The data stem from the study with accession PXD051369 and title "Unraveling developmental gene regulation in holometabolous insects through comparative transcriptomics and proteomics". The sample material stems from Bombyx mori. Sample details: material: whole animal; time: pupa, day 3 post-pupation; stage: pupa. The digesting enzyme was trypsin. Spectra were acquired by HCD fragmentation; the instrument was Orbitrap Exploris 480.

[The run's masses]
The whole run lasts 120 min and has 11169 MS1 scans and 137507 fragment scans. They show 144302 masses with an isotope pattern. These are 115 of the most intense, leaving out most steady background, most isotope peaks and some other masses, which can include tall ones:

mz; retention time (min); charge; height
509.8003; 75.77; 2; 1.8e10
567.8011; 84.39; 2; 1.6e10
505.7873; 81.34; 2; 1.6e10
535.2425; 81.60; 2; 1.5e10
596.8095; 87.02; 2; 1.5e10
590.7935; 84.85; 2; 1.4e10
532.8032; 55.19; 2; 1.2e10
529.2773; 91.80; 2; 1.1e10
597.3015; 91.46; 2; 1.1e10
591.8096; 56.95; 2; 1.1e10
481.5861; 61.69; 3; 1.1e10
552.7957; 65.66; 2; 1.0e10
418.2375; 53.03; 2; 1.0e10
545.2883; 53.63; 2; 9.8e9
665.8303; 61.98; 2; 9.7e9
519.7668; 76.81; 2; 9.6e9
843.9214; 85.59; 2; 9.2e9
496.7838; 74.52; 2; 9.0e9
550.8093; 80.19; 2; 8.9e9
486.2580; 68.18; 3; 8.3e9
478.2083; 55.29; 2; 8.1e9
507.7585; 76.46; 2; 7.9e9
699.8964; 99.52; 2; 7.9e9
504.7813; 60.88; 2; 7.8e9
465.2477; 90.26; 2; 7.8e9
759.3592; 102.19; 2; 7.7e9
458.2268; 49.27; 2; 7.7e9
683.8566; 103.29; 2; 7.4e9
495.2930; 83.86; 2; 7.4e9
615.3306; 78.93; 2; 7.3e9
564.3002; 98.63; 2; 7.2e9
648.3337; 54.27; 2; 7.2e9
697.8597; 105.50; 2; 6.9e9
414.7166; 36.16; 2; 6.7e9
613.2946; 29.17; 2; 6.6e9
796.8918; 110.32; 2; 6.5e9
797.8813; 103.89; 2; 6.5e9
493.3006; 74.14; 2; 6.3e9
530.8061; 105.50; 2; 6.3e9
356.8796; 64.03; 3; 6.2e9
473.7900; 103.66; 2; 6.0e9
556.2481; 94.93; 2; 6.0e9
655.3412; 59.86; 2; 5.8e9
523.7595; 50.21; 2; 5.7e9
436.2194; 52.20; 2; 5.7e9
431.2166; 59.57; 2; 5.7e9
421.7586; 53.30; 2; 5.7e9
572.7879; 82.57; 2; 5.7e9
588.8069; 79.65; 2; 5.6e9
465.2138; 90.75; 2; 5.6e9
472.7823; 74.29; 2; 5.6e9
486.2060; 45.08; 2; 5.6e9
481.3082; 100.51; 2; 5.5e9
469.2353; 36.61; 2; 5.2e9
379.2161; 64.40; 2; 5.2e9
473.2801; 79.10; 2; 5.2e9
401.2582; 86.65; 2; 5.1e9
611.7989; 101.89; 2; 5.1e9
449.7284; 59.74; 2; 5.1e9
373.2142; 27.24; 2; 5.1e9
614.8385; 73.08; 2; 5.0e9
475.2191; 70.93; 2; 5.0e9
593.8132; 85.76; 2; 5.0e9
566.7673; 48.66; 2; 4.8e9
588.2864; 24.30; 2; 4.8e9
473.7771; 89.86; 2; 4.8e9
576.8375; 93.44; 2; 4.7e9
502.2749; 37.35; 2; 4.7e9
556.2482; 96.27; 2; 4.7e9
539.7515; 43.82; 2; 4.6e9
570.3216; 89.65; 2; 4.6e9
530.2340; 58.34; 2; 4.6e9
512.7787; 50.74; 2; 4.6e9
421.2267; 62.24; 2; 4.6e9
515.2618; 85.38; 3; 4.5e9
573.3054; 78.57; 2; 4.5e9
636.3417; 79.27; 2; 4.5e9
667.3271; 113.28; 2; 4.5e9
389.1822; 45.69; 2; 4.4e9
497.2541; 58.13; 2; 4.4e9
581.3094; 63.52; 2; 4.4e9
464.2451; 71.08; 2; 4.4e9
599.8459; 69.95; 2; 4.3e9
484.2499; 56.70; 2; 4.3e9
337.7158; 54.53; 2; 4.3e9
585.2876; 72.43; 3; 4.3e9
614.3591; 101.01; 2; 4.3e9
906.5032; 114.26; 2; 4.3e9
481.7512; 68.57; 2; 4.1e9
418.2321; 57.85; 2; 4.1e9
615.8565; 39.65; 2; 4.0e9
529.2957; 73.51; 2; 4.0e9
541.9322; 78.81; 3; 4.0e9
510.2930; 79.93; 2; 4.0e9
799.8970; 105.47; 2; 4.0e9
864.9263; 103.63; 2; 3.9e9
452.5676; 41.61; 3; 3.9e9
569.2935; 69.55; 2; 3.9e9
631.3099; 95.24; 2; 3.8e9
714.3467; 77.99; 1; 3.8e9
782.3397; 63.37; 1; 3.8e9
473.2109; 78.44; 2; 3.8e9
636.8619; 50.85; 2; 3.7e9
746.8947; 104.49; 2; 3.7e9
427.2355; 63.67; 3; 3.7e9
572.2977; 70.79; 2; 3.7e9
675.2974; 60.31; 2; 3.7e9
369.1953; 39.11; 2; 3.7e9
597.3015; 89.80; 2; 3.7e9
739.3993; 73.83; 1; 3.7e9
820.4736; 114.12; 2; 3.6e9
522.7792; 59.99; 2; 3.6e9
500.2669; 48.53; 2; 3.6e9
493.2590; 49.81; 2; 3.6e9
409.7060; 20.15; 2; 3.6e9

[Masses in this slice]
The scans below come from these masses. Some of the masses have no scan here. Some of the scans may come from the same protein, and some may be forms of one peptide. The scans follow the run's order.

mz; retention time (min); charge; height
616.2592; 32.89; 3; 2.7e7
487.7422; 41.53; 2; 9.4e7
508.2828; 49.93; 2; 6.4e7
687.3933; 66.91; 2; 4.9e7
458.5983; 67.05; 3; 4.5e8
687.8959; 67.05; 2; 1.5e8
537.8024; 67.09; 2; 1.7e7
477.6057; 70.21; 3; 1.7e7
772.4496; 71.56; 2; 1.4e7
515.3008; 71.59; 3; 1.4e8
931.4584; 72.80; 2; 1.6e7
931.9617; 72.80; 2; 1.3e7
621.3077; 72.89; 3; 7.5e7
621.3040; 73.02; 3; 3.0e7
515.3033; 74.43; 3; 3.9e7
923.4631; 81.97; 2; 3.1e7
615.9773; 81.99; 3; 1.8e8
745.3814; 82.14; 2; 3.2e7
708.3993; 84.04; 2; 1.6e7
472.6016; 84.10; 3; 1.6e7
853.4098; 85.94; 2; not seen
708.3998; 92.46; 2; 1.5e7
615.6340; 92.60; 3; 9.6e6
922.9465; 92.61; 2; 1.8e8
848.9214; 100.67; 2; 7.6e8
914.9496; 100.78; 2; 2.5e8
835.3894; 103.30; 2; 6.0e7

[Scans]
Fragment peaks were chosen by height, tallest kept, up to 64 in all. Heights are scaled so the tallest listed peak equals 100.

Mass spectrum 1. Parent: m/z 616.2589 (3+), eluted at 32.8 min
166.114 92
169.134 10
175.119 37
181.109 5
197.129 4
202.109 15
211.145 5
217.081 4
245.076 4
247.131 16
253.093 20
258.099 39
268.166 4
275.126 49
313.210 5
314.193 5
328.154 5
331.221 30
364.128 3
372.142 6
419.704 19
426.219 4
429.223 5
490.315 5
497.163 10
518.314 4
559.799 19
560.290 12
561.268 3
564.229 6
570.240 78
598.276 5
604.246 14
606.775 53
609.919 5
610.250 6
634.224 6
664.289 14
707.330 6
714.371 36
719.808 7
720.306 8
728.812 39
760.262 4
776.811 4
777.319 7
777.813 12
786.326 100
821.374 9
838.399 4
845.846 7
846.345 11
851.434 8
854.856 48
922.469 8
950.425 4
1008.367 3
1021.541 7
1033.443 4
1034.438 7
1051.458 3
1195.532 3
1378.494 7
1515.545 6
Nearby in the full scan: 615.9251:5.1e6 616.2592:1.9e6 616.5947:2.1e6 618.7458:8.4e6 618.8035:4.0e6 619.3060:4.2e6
Plausible peptides:
  HHDEDGSTENFMDRR as its M+1 isotope - 99%
Protein: Hemolin (C4PAW6)
Explained peaks:
y2 2+: 166.114
y1: 175.119
internal-DE-CO: 217.081
internal-DE: 245.076
a2: 247.131
internal-HD: 253.093
b2: 275.126
y2-H2O: 313.210
y2-NH3: 314.193
y2: 331.221
b3-H2O: 372.142
y6 2+: 419.704
y3-NH3: 429.223
internal-HDED: 497.163
y14 3+: 570.240
y10 2+: 606.775
precursor-H2O 3+: 609.919
precursor-NH3 3+: 610.250
b5: 634.224
y11 2+: 664.289
y5-NH3: 707.330
y12-H2O 2+: 719.808
y12-NH3 2+: 720.306
y12 2+: 728.812
b7-H2O: 760.262
y13-H2O 2+: 777.319
y13-NH3 2+: 777.813
y13 2+: 786.326
y6-NH3: 821.374
y6: 838.399
y14-H2O 2+: 845.846
y14-NH3 2+: 846.345
y14 2+: 854.856
y7-NH3: 950.425
b9: 1008.367
y8-NH3: 1051.458
b13: 1515.545

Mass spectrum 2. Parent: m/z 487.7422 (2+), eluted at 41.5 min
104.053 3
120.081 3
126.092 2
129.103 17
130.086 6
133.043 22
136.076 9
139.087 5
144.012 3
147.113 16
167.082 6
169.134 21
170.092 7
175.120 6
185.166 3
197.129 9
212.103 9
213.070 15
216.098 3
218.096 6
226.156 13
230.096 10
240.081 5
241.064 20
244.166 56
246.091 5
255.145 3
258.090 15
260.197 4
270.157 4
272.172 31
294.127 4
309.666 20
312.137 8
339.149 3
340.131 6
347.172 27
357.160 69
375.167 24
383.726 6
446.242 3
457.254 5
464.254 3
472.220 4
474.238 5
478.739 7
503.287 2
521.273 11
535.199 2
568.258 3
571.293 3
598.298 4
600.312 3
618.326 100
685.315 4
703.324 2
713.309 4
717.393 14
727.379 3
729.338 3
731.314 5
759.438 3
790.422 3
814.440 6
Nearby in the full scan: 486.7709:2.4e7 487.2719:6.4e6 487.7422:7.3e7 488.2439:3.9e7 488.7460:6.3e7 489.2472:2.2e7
Plausible peptides:
  C[+57.0215]PVPGGYPK - 99%
Protein: Hemolin (C4PAW6)
Explained peaks:
y1-H2O: 129.103
y1-NH3: 130.086
a1: 133.043
immonium Y: 136.076
y1: 147.113
internal-PV-CO: 169.134
internal-PV: 197.129
internal-PGG: 212.103
y2-H2O: 226.156
a2: 230.096
b2-H2O: 240.081
y2: 244.166
b2: 258.090
y6 2+: 309.666
b3-H2O: 339.149
b3: 357.160
internal-PGGY: 375.167
y4-H2O: 446.242
y4: 464.254
internal-PGGYP: 472.220
precursor-H2O 2+: 478.739
y5: 521.273
b6: 568.258
y6: 618.326
a7: 703.324
b7-H2O: 713.309
y7: 717.393
b7: 731.314
y8: 814.440

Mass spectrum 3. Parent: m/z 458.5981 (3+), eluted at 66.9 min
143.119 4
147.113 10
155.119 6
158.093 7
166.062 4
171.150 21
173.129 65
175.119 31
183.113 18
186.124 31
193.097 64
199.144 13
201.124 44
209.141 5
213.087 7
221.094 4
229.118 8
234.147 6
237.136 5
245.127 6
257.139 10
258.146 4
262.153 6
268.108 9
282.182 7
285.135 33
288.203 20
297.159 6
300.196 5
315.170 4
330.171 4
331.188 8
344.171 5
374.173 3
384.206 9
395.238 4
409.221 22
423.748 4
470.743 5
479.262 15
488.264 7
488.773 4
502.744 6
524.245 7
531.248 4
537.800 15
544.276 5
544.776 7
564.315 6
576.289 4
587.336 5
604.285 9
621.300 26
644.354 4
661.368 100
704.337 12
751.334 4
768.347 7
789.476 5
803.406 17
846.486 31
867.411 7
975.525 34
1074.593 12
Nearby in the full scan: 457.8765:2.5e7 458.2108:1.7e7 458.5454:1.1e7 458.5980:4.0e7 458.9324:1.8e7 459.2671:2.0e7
Plausible peptides:
  VTVVEGKPFELR - 99%
Protein: Hemolin (C4PAW6)
Explained peaks:
y1-NH3: 158.093
internal-VV-CO: 171.150
a2: 173.129
y1: 175.119
b2-H2O: 183.113
internal-GK: 186.124
internal-VV: 199.144
b2: 201.124
internal-VE: 229.118
internal-PF: 245.127
b3-H2O: 282.182
y2: 288.203
internal-EGK-H2O: 297.159
b3: 300.196
internal-EGK: 315.170
y5 2+: 331.188
internal-PFE: 374.173
y6 2+: 395.238
y7 2+: 423.748
y8-H2O 2+: 479.262
y8 2+: 488.264
y9 2+: 537.800
y4: 564.315
y10 2+: 587.336
y5: 661.368
y7: 846.486
y8: 975.525
y9: 1074.593

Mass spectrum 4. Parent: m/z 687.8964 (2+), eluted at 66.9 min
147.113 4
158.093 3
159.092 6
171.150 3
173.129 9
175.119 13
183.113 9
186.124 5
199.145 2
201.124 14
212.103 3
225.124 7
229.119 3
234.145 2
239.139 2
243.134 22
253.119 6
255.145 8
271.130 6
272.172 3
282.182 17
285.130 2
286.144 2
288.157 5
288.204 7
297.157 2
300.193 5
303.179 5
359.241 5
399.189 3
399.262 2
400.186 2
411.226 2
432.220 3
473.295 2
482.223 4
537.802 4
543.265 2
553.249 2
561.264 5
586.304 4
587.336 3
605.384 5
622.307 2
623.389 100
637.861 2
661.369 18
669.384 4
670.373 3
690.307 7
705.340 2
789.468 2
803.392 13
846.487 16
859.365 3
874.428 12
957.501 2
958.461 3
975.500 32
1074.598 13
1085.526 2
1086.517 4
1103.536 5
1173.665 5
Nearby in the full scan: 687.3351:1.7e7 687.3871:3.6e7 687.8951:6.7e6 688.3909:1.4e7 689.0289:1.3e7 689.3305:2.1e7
Plausible peptides:
  VTVVEGKPFELR as its M+1 isotope - 99%
Protein: Hemolin (C4PAW6)
Explained peaks:
y1-NH3: 158.093
a2: 173.129
y1: 175.119
b2-H2O: 183.113
b2: 201.124
b3-H2O: 282.182
y2: 288.204
b3: 300.193
b4: 399.262
y9 2+: 537.802
y10 2+: 587.336
y11 2+: 637.861
y5: 661.369
y6: 789.468
y7: 846.487
y9: 1074.598
y10: 1173.665

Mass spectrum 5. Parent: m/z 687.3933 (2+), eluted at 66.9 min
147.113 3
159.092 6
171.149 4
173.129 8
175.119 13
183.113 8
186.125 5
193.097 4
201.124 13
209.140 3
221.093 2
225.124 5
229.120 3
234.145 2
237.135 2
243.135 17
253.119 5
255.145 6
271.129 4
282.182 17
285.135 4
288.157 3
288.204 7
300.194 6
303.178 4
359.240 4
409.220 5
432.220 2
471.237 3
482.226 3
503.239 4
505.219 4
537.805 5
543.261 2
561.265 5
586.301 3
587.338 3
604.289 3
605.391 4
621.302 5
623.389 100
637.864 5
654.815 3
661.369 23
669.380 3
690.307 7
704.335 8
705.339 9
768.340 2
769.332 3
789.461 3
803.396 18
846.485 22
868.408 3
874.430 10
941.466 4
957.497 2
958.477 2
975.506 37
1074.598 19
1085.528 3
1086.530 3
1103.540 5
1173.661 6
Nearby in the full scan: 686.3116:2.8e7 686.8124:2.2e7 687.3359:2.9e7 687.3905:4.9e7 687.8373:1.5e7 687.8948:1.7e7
Same neutral mass as scan 3, at another charge and at about the same time. The peaks in common include scan 3's b3, y1, y2, y5, y7, y9, y9 2+ and y10 2+.
Plausible peptides:
  VTVVEGKPFELR - 99%
Protein: Hemolin (C4PAW6)
Explained peaks:
a2: 173.129
y1: 175.119
b2-H2O: 183.113
b2: 201.124
b3-H2O: 282.182
y2: 288.204
b3: 300.194
y9 2+: 537.805
y10 2+: 587.338
y11 2+: 637.864
y5: 661.369
y6: 789.461
y7: 846.485
y9: 1074.598
y10: 1173.661

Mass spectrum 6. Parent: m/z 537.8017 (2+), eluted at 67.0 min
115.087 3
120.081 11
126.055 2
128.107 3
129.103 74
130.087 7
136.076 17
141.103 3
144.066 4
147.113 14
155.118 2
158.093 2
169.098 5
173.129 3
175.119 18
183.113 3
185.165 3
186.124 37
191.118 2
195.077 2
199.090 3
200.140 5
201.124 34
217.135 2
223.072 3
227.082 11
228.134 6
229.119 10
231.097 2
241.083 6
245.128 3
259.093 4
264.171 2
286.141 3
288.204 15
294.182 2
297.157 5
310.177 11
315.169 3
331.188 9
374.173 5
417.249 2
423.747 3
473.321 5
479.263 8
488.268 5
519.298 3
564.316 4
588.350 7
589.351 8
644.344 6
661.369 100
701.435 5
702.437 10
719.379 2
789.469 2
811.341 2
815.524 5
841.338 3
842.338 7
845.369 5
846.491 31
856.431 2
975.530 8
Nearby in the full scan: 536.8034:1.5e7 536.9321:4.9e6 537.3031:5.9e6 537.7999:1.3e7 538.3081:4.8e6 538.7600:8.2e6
Against scan 5, the neutral mass is about 299.18 Da lighter. Recurring here: that scan's y1, y2, y5, y6 and y7. Shifted by that mass, divided by the ion's charge: that scan's y11 2+ to 488.268 (y8 2+ here).
Plausible peptides:
  VEGKPFELR - 99%
Protein: Hemolin (C4PAW6)
Explained peaks:
immonium F: 120.081
y1-NH3: 158.093
y1: 175.119
internal-GK: 186.124
a2: 201.124
internal-PF-CO: 217.135
b2: 229.119
internal-PF: 245.128
b3: 286.141
y2: 288.204
internal-EGK-H2O: 297.157
internal-EGK: 315.169
y5 2+: 331.188
internal-PFE: 374.173
y3: 417.249
y7 2+: 423.747
y8-H2O 2+: 479.263
y8 2+: 488.268
y4: 564.316
y5-NH3: 644.344
y5: 661.369
y6: 789.469
y7: 846.491
y8: 975.530

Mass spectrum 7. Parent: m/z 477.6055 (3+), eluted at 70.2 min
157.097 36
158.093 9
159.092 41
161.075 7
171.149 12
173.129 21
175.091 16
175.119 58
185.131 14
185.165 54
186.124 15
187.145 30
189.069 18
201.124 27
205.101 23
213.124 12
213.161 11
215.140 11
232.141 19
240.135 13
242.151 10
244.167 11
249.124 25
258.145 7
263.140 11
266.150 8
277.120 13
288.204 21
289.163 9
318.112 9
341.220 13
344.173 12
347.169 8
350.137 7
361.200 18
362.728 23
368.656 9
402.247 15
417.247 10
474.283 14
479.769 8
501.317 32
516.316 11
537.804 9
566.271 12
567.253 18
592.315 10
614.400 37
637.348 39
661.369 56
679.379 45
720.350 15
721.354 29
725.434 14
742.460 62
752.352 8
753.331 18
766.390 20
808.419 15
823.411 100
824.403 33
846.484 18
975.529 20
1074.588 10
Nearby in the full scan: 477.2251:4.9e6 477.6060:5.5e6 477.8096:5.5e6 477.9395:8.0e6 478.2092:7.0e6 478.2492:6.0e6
Against scan 3, the neutral mass is about 57.02 Da heavier. Recurring here: that scan's y1, y2, y5, y7, y8, y9 and y9 2+. Shifted by that mass: that scan's b2 to 258.145.
Plausible peptides:
  [+57.0215]-VTVVEGKPFELR - 90%
Protein: Hemolin (C4PAW6)
Explained peaks:
b1: 157.097
y1-NH3: 158.093
y1: 175.119
b2-H2O: 240.135
b2: 258.145
y2: 288.204
y3: 417.247
y9 2+: 537.804
y5: 661.369
y7: 846.484
y8: 975.529
y9: 1074.588

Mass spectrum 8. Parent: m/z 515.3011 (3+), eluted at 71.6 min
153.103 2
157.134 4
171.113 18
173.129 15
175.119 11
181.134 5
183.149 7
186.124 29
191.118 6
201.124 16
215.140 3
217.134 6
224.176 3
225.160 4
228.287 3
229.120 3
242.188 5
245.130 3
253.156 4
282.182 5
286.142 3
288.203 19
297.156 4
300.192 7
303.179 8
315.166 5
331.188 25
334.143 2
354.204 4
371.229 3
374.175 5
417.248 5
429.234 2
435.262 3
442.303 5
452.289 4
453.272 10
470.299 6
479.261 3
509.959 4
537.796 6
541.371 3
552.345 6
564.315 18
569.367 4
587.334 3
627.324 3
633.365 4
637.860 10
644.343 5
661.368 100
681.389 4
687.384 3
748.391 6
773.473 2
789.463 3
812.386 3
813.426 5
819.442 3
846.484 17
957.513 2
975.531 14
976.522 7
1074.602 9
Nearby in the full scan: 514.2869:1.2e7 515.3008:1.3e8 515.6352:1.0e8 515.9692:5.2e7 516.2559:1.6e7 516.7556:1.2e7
Compared with scan 7, the neutral mass is about 113.09 Da heavier. Recurring here: scan 7's y1, y2, y3, y5, y7, y8, y9 and y9 2+. Moved by the same mass: that scan's b2 to 371.229 (b3 here).
Plausible peptides:
  [+42.0106]-KVTVVEGKPFELR - 90%
Protein: Hemolin (C4PAW6)
Explained peaks:
b1: 171.113
internal-VT-CO: 173.129
y1: 175.119
internal-GK: 186.124
internal-VT: 201.124
internal-PF-CO: 217.134
internal-VE: 229.120
a2: 242.188
internal-PF: 245.130
b2-NH3: 253.156
internal-VTV-H2O: 282.182
internal-VEG: 286.142
y2: 288.203
internal-EGK-H2O: 297.156
internal-VTV: 300.192
internal-EGK: 315.166
y5 2+: 331.188
b3-NH3: 354.204
b3: 371.229
y3: 417.248
internal-TVVE: 429.234
a4: 442.303
b4-H2O: 452.289
b4-NH3: 453.272
b4: 470.299
y8-H2O 2+: 479.261
y9 2+: 537.796
a5: 541.371
b5-NH3: 552.345
y4: 564.315
b5: 569.367
y10 2+: 587.334
y11 2+: 637.860
y5-NH3: 644.343
y5: 661.368
b6-NH3: 681.389
y6: 789.463
y7: 846.484
y8-H2O: 957.513
y8: 975.531
y9: 1074.602

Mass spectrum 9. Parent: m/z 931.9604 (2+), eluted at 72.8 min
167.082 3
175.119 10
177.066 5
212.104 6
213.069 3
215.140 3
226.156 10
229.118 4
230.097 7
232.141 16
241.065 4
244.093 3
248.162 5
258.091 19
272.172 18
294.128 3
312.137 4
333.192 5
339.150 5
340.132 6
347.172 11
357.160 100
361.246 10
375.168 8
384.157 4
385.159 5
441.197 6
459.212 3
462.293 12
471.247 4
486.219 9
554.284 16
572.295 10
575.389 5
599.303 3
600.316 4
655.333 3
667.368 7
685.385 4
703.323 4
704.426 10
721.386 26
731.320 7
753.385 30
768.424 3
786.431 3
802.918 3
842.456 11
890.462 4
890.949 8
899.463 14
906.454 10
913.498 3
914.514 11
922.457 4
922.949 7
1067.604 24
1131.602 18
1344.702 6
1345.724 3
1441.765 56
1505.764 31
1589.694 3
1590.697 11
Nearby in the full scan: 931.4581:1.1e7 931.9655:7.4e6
Plausible peptides:
  C[+57.0215]PVPGGYPKPTISWM[+15.9949]R as its M+1 isotope - 70%
  C[+57.0215]PVPGGYPKPTISW[+15.9949]MR as its M+1 isotope - 10%
Protein: Hemolin (C4PAW6), if the peptide is right
Explained peaks under the best match:
y1: 175.119
internal-PGG: 212.104
a2: 230.097
b2: 258.091
b3-H2O: 339.150
b3: 357.160
internal-PGGY: 375.168
internal-PGGYPK: 600.316
a7: 703.323
y13-CH4SO 2+: 721.386
b7: 731.320
y13 2+: 753.385
y14 2+: 802.918
y7-CH4SO: 842.456
precursor-CH4SO 2+: 899.463
y7: 906.454
precursor-H2O 2+: 922.457
precursor-NH3 2+: 922.949
y9-CH4SO: 1067.604
y9: 1131.602
y12-CH4SO: 1344.702
y13-CH4SO: 1441.765
y13: 1505.764

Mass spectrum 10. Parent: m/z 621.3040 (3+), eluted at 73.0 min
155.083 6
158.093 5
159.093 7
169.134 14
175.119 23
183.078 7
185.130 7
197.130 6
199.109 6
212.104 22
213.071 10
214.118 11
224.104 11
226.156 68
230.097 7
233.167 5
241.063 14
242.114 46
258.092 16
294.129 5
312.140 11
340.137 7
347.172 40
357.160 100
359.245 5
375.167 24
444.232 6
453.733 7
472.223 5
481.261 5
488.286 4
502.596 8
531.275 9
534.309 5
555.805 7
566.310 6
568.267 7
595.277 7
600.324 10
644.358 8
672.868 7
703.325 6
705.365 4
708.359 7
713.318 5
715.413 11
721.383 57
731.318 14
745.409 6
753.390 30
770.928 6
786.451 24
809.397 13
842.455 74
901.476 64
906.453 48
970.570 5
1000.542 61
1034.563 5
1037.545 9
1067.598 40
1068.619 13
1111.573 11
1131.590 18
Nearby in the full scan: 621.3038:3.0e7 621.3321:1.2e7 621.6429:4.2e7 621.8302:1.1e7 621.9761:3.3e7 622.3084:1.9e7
Compared with scan 2, this peptide measures about 887.42 Da heavier. The peaks in common include that scan's b2, b3 and b7. Moved by the same mass, divided by the ion's charge: that scan's y2 to 1131.590 (y9 here), y6 2+ to 753.390 (y13 2+ here).
Plausible peptides:
  C[+57.0215]PVPGGYPKPTISWM[+15.9949]R - 90%
Protein: Hemolin (C4PAW6)
Explained peaks:
y1-NH3: 158.093
immonium W: 159.093
y1: 175.119
internal-PGG: 212.104
a2: 230.097
b2: 258.092
b3: 357.160
internal-PGGY: 375.167
y7 2+: 453.733
internal-PGGYP: 472.223
y13 3+: 502.596
y9-CH4SO 2+: 534.309
y9 2+: 566.310
y4: 595.277
y5-CH4SO: 644.358
a7: 703.325
y5: 708.359
b7-H2O: 713.318
y13-CH4SO 2+: 721.383
b7: 731.318
y13 2+: 753.390
y6: 809.397
y7-CH4SO: 842.455
y7: 906.453
y8: 1034.563
y9-CH4SO: 1067.598
y9: 1131.590

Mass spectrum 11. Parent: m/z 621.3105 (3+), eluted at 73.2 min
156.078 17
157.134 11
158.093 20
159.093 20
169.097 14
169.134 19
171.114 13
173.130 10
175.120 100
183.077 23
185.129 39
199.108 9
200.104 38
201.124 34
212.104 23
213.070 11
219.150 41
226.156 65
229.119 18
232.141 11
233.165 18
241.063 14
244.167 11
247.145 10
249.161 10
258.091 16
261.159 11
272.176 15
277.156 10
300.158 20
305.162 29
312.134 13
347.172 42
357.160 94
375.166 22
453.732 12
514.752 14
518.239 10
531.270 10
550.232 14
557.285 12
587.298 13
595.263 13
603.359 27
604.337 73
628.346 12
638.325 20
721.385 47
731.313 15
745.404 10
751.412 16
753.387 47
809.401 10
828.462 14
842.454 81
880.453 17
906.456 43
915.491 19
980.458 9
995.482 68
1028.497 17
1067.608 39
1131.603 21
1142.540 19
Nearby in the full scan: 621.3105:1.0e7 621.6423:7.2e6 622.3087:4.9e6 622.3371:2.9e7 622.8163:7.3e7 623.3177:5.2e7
Same precursor as scan 10 and at about the same time. Recurring here: scan 10's b7, y1, y4, y6, y7, y7 2+, y9 and y13 2+.
Plausible peptides:
  C[+57.0215]PVPGGYPKPTISWM[+15.9949]R - 90%
Protein: Hemolin (C4PAW6)
Explained peaks:
y1-NH3: 158.093
immonium W: 159.093
y1: 175.120
internal-PGG: 212.104
b2: 258.091
b3: 357.160
internal-PGGY: 375.166
y7 2+: 453.732
y4-CH4SO: 531.270
y4: 595.263
y13-CH4SO 2+: 721.385
b7: 731.313
y6-CH4SO: 745.404
y13 2+: 753.387
y6: 809.401
y7-CH4SO: 842.454
y7: 906.456
y9-CH4SO: 1067.608
y9: 1131.603

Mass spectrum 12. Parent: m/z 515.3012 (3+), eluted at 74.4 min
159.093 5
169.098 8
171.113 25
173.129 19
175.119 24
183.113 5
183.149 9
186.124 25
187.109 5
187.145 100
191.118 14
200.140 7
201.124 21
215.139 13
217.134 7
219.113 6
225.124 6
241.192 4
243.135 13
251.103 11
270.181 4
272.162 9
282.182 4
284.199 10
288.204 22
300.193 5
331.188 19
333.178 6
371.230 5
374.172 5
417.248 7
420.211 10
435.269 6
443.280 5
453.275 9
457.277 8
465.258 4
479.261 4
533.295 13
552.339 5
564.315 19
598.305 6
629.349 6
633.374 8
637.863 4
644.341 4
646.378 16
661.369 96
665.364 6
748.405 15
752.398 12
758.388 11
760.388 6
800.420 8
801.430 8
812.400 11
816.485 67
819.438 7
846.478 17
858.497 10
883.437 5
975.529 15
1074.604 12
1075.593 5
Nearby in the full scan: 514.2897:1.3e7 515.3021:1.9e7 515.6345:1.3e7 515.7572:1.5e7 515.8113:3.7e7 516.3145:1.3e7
Same precursor as scan 8, but 3 min later. The peaks in common include that scan's y3, y4, y5, y5 2+, y7, y8, y9 and y11 2+.
Plausible peptides:
  [+42.0106]-KVTVVEGKPFELR - 90%
Protein: Hemolin (C4PAW6)
Explained peaks:
b1: 171.113
y1: 175.119
b2: 270.181
internal-VTV-H2O: 282.182
y2: 288.204
internal-VTV: 300.193
y5 2+: 331.188
b3: 371.230
internal-PFE: 374.172
y3: 417.248
b4-NH3: 453.275
y8-H2O 2+: 479.261
b5-NH3: 552.339
y4: 564.315
y11-NH3 2+: 629.349
y11 2+: 637.863
y5-NH3: 644.341
y5: 661.369
y7: 846.478
y8: 975.529
y9: 1074.604

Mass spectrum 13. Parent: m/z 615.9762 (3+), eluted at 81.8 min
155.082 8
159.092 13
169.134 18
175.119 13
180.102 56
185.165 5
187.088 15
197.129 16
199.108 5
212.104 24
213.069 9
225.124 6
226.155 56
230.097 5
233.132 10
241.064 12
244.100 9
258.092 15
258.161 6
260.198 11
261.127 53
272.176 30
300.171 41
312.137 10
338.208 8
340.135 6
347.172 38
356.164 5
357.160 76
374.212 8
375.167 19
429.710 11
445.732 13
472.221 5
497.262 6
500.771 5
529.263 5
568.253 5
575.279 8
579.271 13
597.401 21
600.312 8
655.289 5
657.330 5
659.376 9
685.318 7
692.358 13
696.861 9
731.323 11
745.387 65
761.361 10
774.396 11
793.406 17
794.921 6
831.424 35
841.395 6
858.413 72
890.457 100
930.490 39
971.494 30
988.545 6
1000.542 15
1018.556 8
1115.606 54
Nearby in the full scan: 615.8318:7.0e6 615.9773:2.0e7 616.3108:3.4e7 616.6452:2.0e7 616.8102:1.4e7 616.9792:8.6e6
Relative to scan 10, the neutral mass is about 15.98 Da lighter. Shared peaks include that scan's b2, b3, b7 and y1. Moved by the same mass, divided by the ion's charge: scan 10's y6 to 793.406, y7 to 890.457, y7 2+ to 445.732, y9 to 1115.606, y13 2+ to 745.387.
Plausible peptides:
  C[+57.0215]PVPGGYPKPTISWMR - 99%
Protein: Hemolin (C4PAW6)
Explained peaks:
immonium W: 159.092
y1: 175.119
internal-PGG: 212.104
a2: 230.097
b2: 258.092
b3: 357.160
internal-PGGY: 375.167
y7 2+: 445.732
internal-PGGYP: 472.221
y13 3+: 497.262
y8-H2O 2+: 500.771
b6: 568.253
y4: 579.271
internal-PGGYPK: 600.312
y5: 692.358
y12 2+: 696.861
b7: 731.323
y13 2+: 745.387
y6: 793.406
y14 2+: 794.921
y7: 890.457
y8-H2O: 1000.542
y8: 1018.556
y9: 1115.606

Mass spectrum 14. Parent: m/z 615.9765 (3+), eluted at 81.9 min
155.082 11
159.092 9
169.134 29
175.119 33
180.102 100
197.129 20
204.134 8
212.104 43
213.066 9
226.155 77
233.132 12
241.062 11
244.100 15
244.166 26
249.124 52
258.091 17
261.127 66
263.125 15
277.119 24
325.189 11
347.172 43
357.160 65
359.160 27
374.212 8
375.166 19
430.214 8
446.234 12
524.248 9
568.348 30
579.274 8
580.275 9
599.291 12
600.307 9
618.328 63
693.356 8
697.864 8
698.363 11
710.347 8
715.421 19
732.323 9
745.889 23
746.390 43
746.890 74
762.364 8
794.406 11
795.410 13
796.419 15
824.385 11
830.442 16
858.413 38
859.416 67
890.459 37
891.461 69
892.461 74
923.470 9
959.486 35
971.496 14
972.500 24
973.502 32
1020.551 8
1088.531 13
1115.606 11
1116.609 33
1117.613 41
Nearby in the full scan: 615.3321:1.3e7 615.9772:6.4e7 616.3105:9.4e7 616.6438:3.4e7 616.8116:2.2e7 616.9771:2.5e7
Same precursor as scan 13 and at about the same time. Shared peaks include that scan's b2, b3, y1, y4, y7 and y9.
Plausible peptides:
  C[+57.0215]PVPGGYPKPTISWMR - 90%
Protein: Hemolin (C4PAW6)
Explained peaks:
immonium W: 159.092
y1: 175.119
b2: 258.091
b3: 357.160
y4: 579.274
y7: 890.459
precursor 2+: 923.470
y9: 1115.606

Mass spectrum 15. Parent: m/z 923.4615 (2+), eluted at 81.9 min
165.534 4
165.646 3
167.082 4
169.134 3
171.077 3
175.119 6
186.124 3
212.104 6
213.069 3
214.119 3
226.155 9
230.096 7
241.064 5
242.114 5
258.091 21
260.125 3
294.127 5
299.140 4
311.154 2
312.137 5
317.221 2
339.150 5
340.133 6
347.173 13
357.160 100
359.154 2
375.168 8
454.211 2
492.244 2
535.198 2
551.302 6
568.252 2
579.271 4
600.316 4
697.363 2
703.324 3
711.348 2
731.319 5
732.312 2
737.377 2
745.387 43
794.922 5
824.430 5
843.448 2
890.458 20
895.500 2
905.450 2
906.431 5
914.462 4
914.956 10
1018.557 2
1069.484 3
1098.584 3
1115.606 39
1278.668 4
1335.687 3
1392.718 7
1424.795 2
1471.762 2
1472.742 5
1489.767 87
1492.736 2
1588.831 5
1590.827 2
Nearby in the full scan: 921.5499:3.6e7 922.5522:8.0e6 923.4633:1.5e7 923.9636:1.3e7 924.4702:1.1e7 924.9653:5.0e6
The same neutral mass as scan 14, in a different charge state and at about the same time. The peaks in common include scan 14's b2, b3, y1, y4, y7 and y9.
Plausible peptides:
  C[+57.0215]PVPGGYPKPTISWMR - 99%
Protein: Hemolin (C4PAW6)
Explained peaks:
y1: 175.119
internal-PGG: 212.104
internal-PK: 226.155
a2: 230.096
b2: 258.091
b3-H2O: 339.150
b3: 357.160
internal-PGGY: 375.168
b4: 454.211
y3: 492.244
b6: 568.252
y4: 579.271
internal-PGGYPK: 600.316
a7: 703.324
b7: 731.319
y13 2+: 745.387
y14 2+: 794.922
y15 2+: 843.448
y7: 890.458
precursor-H2O 2+: 914.462
precursor-NH3 2+: 914.956
y8: 1018.557
y9-NH3: 1098.584
y9: 1115.606
y10: 1278.668
y11: 1335.687
y12: 1392.718
y13-H2O: 1471.762
y13-NH3: 1472.742
y13: 1489.767
y14: 1588.831

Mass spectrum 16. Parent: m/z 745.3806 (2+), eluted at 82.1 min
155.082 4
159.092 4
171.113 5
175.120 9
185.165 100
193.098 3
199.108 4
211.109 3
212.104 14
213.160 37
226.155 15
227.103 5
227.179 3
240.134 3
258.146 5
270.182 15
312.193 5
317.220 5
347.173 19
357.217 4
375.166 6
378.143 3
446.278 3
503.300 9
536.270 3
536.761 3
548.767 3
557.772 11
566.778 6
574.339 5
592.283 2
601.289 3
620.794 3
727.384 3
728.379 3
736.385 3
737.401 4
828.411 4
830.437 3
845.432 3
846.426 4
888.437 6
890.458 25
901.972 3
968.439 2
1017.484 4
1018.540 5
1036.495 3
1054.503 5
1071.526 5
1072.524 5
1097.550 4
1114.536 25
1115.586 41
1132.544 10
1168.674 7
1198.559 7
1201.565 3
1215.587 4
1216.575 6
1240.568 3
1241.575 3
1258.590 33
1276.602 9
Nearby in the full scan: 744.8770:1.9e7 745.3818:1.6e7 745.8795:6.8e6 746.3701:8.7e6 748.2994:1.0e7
Against scan 13, the neutral mass is about 356.16 Da lighter. The peaks in common include scan 13's y1 and y7. Shifted by that mass: that scan's b7 to 375.166 (b4 here).
Plausible peptides:
  PGGYPKPTISWMR - 55%
Protein: Hemolin (C4PAW6), if the peptide is right
Explained peaks:
b2: 155.082
immonium W: 159.092
y1: 175.120
b3: 212.104
a4: 347.173
b4: 375.166
precursor-H2O 2+: 736.385
y7: 890.458

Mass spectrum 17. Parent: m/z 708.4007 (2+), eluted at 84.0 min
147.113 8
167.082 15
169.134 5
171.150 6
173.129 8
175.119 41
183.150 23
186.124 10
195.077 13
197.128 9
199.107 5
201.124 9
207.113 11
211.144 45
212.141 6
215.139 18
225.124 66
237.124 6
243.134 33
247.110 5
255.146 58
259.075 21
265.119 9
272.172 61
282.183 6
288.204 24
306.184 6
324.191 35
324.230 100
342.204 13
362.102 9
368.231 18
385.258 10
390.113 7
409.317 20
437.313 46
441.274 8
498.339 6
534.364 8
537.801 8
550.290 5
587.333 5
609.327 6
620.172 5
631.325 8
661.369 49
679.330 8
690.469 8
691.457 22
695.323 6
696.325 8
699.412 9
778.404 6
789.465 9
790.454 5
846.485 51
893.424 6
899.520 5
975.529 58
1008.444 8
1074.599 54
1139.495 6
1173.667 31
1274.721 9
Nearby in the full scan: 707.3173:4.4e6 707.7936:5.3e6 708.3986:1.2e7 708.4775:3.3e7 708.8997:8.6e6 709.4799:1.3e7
Relative to scan 7, this peptide measures about 15.01 Da lighter. Shared peaks include scan 7's y1, y2, y5, y7, y8, y9 and y9 2+. Moved by the same mass: that scan's b2 to 243.134.
Plausible peptides:
  [+42.0106]-VTVVEGKPFELR - 85%
Protein: Hemolin (C4PAW6)
Explained peaks:
internal-TV-CO: 173.129
y1: 175.119
internal-GK: 186.124
internal-TV: 201.124
a2: 215.139
b2-H2O: 225.124
b2: 243.134
y2: 288.204
b3-H2O: 324.191
b3: 342.204
b4: 441.274
y9 2+: 537.801
y10 2+: 587.333
b6-H2O: 609.327
y5: 661.369
y6: 789.465
y7: 846.485
y8: 975.529
y9: 1074.599
y10: 1173.667
y11: 1274.721

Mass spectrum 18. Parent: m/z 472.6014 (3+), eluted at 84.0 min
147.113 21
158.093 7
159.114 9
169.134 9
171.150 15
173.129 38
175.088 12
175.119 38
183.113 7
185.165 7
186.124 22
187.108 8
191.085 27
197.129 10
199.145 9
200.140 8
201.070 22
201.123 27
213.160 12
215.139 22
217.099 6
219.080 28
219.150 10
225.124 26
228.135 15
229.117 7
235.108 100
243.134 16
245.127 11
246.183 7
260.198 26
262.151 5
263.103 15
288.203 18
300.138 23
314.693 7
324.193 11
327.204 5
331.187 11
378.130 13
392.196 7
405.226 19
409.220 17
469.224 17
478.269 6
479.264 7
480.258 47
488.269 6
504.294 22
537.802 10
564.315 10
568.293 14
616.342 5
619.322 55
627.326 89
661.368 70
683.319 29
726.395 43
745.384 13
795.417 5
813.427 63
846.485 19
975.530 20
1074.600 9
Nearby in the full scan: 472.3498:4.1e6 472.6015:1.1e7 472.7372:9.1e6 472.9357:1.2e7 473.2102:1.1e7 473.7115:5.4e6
Same neutral mass as scan 17, in a different charge state and at about the same time. Recurring here: scan 17's b2, y1, y2, y5, y7, y8, y9 and y9 2+.
Plausible peptides:
  [+42.0106]-VTVVEGKPFELR - 80%
Protein: Hemolin (C4PAW6), if the peptide is right
Explained peaks:
y1-NH3: 158.093
y1: 175.119
a2: 215.139
b2-H2O: 225.124
b2: 243.134
y2: 288.203
b3-H2O: 324.193
y5 2+: 331.187
y8-H2O 2+: 479.264
y8 2+: 488.269
y9 2+: 537.802
y4: 564.315
y5: 661.368
y7: 846.485
y8: 975.530
y9: 1074.600

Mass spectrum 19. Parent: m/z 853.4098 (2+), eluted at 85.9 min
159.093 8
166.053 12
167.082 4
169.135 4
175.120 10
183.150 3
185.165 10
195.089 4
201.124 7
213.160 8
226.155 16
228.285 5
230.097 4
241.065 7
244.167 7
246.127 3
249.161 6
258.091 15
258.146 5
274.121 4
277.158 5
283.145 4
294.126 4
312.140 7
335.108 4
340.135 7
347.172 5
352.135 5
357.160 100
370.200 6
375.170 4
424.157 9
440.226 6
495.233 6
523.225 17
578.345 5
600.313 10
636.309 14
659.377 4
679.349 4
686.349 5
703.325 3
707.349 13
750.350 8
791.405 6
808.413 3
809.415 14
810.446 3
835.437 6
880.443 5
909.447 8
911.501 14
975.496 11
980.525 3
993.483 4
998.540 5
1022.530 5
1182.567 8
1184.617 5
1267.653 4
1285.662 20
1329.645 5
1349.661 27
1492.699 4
Against scan 10, the neutral mass is about 156.09 Da lighter. Recurring here: scan 10's b2 and b3. Shifted by that mass: that scan's y9 to 975.496 (y8 here).
Plausible peptides:
  C[+57.0215]PVPGGYPKPTISWM[+15.9949] - 85%
  C[+57.0215]PVPGGYPKPTISW[+15.9949]M - 15%
Protein: Hemolin (C4PAW6)
Explained peaks under the best match:
immonium W: 159.093
y1: 166.053
a2: 230.097
b2: 258.091
y2: 352.135
b3: 357.160
y3-CH4SO: 375.170
internal-PGGYPK: 600.313
y6-CH4SO: 686.349
y6: 750.350
y8-CH4SO: 911.501
y8: 975.496
b12: 1267.653
y12-CH4SO: 1285.662
y12: 1349.661

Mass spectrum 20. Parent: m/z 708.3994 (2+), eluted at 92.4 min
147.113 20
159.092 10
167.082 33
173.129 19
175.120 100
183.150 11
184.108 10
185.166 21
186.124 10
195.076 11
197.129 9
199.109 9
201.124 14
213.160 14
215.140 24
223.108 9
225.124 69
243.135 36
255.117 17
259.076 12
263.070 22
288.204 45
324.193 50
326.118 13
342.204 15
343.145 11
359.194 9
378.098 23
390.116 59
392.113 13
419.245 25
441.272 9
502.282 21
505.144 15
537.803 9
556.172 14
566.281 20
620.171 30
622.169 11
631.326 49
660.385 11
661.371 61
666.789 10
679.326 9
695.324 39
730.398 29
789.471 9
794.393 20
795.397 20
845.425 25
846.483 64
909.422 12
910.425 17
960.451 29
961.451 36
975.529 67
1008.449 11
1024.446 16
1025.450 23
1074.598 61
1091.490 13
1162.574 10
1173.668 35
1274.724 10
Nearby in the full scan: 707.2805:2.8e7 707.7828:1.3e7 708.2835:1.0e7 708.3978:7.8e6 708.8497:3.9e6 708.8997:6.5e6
Same precursor as scan 17, but 8 min later. The peaks in common include that scan's y5, y6, y7, y8, y9, y9 2+, y10 and y11.
Plausible peptides:
  [+42.0106]-VTVVEGKPFELR - 80%
Protein: Hemolin (C4PAW6), if the peptide is right
Explained peaks:
internal-TV-CO: 173.129
y1: 175.120
internal-GK: 186.124
internal-TV: 201.124
a2: 215.140
b2-H2O: 225.124
b2: 243.135
y2: 288.204
b3-H2O: 324.193
b3: 342.204
b4: 441.272
y9 2+: 537.803
y5: 661.371
y6: 789.471
y7: 846.483
y8: 975.529
y9: 1074.598
y10: 1173.668
y11: 1274.724

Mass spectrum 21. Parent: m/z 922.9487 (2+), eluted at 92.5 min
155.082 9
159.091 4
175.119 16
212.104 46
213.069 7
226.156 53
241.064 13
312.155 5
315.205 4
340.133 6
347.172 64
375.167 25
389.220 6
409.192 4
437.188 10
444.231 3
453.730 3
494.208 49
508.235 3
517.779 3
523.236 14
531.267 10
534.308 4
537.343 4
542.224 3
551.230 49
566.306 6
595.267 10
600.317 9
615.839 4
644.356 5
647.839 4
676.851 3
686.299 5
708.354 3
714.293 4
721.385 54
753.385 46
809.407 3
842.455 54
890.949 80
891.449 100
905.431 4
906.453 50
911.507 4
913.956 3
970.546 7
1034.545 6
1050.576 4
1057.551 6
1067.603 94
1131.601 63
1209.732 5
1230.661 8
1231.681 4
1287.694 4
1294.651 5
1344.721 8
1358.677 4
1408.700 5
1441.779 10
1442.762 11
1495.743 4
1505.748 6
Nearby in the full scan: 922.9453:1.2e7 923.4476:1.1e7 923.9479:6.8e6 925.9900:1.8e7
Against scan 10, the neutral mass is about 17.01 Da lighter. Recurring here: scan 10's y4, y5, y6, y7, y8, y9, y9 2+ and y13 2+.
Plausible peptides:
  C[+39.9949]PVPGGYPKPTISWM[+15.9949]R - 65%
  C[+39.9949]PVPGGYPKPTISW[+15.9949]MR - 10%
Protein: Hemolin (C4PAW6), if the peptide is right
Explained peaks under the best match:
immonium W: 159.091
y1: 175.119
internal-PGG: 212.104
a2: 213.069
b2: 241.064
b3: 340.133
internal-PGGY: 375.167
internal-YPK: 389.220
a4: 409.192
b4: 437.188
b5: 494.208
y3: 508.235
y8 2+: 517.779
a6: 523.236
y4-CH4SO: 531.267
y9-CH4SO 2+: 534.308
internal-PKPTI: 537.343
b6: 551.230
y9 2+: 566.306
y4: 595.267
internal-PGGYPK: 600.317
y10-CH4SO 2+: 615.839
y5-CH4SO: 644.356
y10 2+: 647.839
a7: 686.299
y5: 708.354
b7: 714.293
y13-CH4SO 2+: 721.385
y13 2+: 753.385
y6: 809.407
y7-CH4SO: 842.455
precursor-CH4SO 2+: 890.949
precursor-CH4SO 2+ iso1: 891.449
y7: 906.453
y8-CH4SO: 970.546
y8: 1034.545
y9-CH4SO: 1067.603
y9: 1131.601
y10-CH4SO: 1230.661
y11-CH4SO: 1287.694
y10: 1294.651
y12: 1408.700
y13: 1505.748

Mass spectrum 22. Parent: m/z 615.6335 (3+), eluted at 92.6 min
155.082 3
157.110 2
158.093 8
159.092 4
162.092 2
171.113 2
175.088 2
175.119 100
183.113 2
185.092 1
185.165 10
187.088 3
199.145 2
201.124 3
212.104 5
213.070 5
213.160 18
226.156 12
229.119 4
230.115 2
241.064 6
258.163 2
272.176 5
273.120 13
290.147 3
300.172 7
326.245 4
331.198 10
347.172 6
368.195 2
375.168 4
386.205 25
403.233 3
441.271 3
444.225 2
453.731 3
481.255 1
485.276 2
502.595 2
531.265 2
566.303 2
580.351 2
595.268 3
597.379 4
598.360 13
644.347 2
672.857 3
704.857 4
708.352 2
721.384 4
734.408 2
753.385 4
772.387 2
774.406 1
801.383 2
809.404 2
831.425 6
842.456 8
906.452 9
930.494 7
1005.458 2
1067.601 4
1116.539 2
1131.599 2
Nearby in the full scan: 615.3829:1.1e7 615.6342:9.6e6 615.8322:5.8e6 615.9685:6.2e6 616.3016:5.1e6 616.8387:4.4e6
Plausible peptides:
  C[+39.9949]PVPGGYPKPTISWM[+15.9949]R - 45%
  C[+39.9949]PVPGGYPKPTISW[+15.9949]MR - 25%
Protein: Hemolin (C4PAW6), if the peptide is right
Explained peaks under the best match:
y1-H2O: 157.110
y1-NH3: 158.093
immonium W: 159.092
y1: 175.119
internal-PGG: 212.104
a2: 213.070
b2: 241.064
internal-PGGY: 375.168
y7 2+: 453.731
y13 3+: 502.595
y4-CH4SO: 531.265
y9 2+: 566.303
y4: 595.268
y12-CH4SO 2+: 672.857
y12 2+: 704.857
y5: 708.352
y13-CH4SO 2+: 721.384
y13 2+: 753.385
y6: 809.404
y7-CH4SO: 842.456
y7: 906.452
y9-CH4SO: 1067.601
y9: 1131.599

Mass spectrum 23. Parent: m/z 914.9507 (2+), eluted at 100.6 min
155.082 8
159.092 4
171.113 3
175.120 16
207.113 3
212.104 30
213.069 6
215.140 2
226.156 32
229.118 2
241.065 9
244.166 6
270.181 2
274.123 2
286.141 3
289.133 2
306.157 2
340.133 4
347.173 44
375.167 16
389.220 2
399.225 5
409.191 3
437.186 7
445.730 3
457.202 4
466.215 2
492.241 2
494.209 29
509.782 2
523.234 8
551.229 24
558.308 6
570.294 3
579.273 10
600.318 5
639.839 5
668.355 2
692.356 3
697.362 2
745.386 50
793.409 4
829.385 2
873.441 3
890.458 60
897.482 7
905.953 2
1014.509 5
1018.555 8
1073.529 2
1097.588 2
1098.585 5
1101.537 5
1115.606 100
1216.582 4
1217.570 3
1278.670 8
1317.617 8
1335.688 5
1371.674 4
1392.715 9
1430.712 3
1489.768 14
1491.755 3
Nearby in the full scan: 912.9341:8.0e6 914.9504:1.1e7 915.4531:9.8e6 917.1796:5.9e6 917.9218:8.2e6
Compared with scan 13, this peptide measures about 17.02 Da lighter. The peaks in common include that scan's y1, y4, y5, y6, y7, y8, y9 and y13 2+. Shifted by that mass: scan 13's b2 to 241.065, b3 to 340.133, b6 to 551.229.
Plausible peptides:
  C[+39.9949]PVPGGYPKPTISWMR - 75%
Protein: Hemolin (C4PAW6), if the peptide is right
Explained peaks:
internal-PG: 155.082
immonium W: 159.092
y1: 175.120
internal-PGG: 212.104
a2: 213.069
internal-TI: 215.140
internal-PK: 226.156
b2: 241.065
y2-NH3: 289.133
y2: 306.157
b3: 340.133
internal-PGGY: 375.167
internal-YPK: 389.220
internal-PTIS: 399.225
a4: 409.191
b4: 437.186
a5: 466.215
y3: 492.241
b5: 494.209
y8 2+: 509.782
a6: 523.234
b6: 551.229
y9 2+: 558.308
y4: 579.273
internal-PGGYPK: 600.318
y10 2+: 639.839
y11 2+: 668.355
y5: 692.356
y13 2+: 745.386
y6: 793.409
y7: 890.458
precursor-H2O 2+: 905.953
y8: 1018.555
y9-H2O: 1097.588
y9-NH3: 1098.585
y9: 1115.606
y10: 1278.670
y11: 1335.688
y12: 1392.715
y13: 1489.768

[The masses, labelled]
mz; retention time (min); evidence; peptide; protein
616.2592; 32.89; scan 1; HHDEDGSTENFMDRR as its M+1 isotope; Hemolin (C4PAW6)
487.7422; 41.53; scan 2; C[+57.0215]PVPGGYPK; Hemolin (C4PAW6)
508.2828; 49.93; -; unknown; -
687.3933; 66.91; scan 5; VTVVEGKPFELR; Hemolin (C4PAW6)
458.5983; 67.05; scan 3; VTVVEGKPFELR; Hemolin (C4PAW6)
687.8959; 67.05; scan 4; VTVVEGKPFELR as its M+1 isotope; Hemolin (C4PAW6)
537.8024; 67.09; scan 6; VEGKPFELR; Hemolin (C4PAW6)
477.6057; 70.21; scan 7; [+57.0215]-VTVVEGKPFELR; Hemolin (C4PAW6)
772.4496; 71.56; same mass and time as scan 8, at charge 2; [+42.0106]-KVTVVEGKPFELR; Hemolin (C4PAW6)
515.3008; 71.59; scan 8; [+42.0106]-KVTVVEGKPFELR; Hemolin (C4PAW6)
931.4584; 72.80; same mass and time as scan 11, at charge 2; C[+57.0215]PVPGGYPKPTISWM[+15.9949]R; Hemolin (C4PAW6)
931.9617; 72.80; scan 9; C[+57.0215]PVPGGYPKPTISWM[+15.9949]R as its M+1 isotope (uncertain); Hemolin (C4PAW6), if the peptide is right
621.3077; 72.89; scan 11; C[+57.0215]PVPGGYPKPTISWM[+15.9949]R; Hemolin (C4PAW6)
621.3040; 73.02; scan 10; C[+57.0215]PVPGGYPKPTISWM[+15.9949]R; Hemolin (C4PAW6)
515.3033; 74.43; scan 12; [+42.0106]-KVTVVEGKPFELR; Hemolin (C4PAW6)
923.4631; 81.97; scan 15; C[+57.0215]PVPGGYPKPTISWMR; Hemolin (C4PAW6)
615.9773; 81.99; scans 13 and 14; C[+57.0215]PVPGGYPKPTISWMR; Hemolin (C4PAW6)
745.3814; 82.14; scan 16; PGGYPKPTISWMR (uncertain); Hemolin (C4PAW6), if the peptide is right
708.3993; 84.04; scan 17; [+42.0106]-VTVVEGKPFELR; Hemolin (C4PAW6)
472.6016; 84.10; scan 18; [+42.0106]-VTVVEGKPFELR (uncertain); Hemolin (C4PAW6), if the peptide is right
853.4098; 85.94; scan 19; C[+57.0215]PVPGGYPKPTISWM[+15.9949] (site uncertain); Hemolin (C4PAW6)
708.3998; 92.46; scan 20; [+42.0106]-VTVVEGKPFELR (uncertain); Hemolin (C4PAW6), if the peptide is right
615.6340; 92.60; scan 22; C[+39.9949]PVPGGYPKPTISWM[+15.9949]R (only a guess); Hemolin (C4PAW6), if the peptide is right
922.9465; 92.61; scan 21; C[+39.9949]PVPGGYPKPTISWM[+15.9949]R (uncertain); Hemolin (C4PAW6), if the peptide is right
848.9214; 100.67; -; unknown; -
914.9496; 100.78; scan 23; C[+39.9949]PVPGGYPKPTISWMR (uncertain); Hemolin (C4PAW6), if the peptide is right
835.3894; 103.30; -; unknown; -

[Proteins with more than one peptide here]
- Scans 1, 2, 3, 4, 5, 6, 7, 8, 10, 11, 12, 13, 14, 15, 17 and 19: 7 peptides of Hemolin (C4PAW6). These scans cover residues 129-172 of its 410 residues. Scans 9, 16, 18, 20, 21, 22 and 23 may belong here too.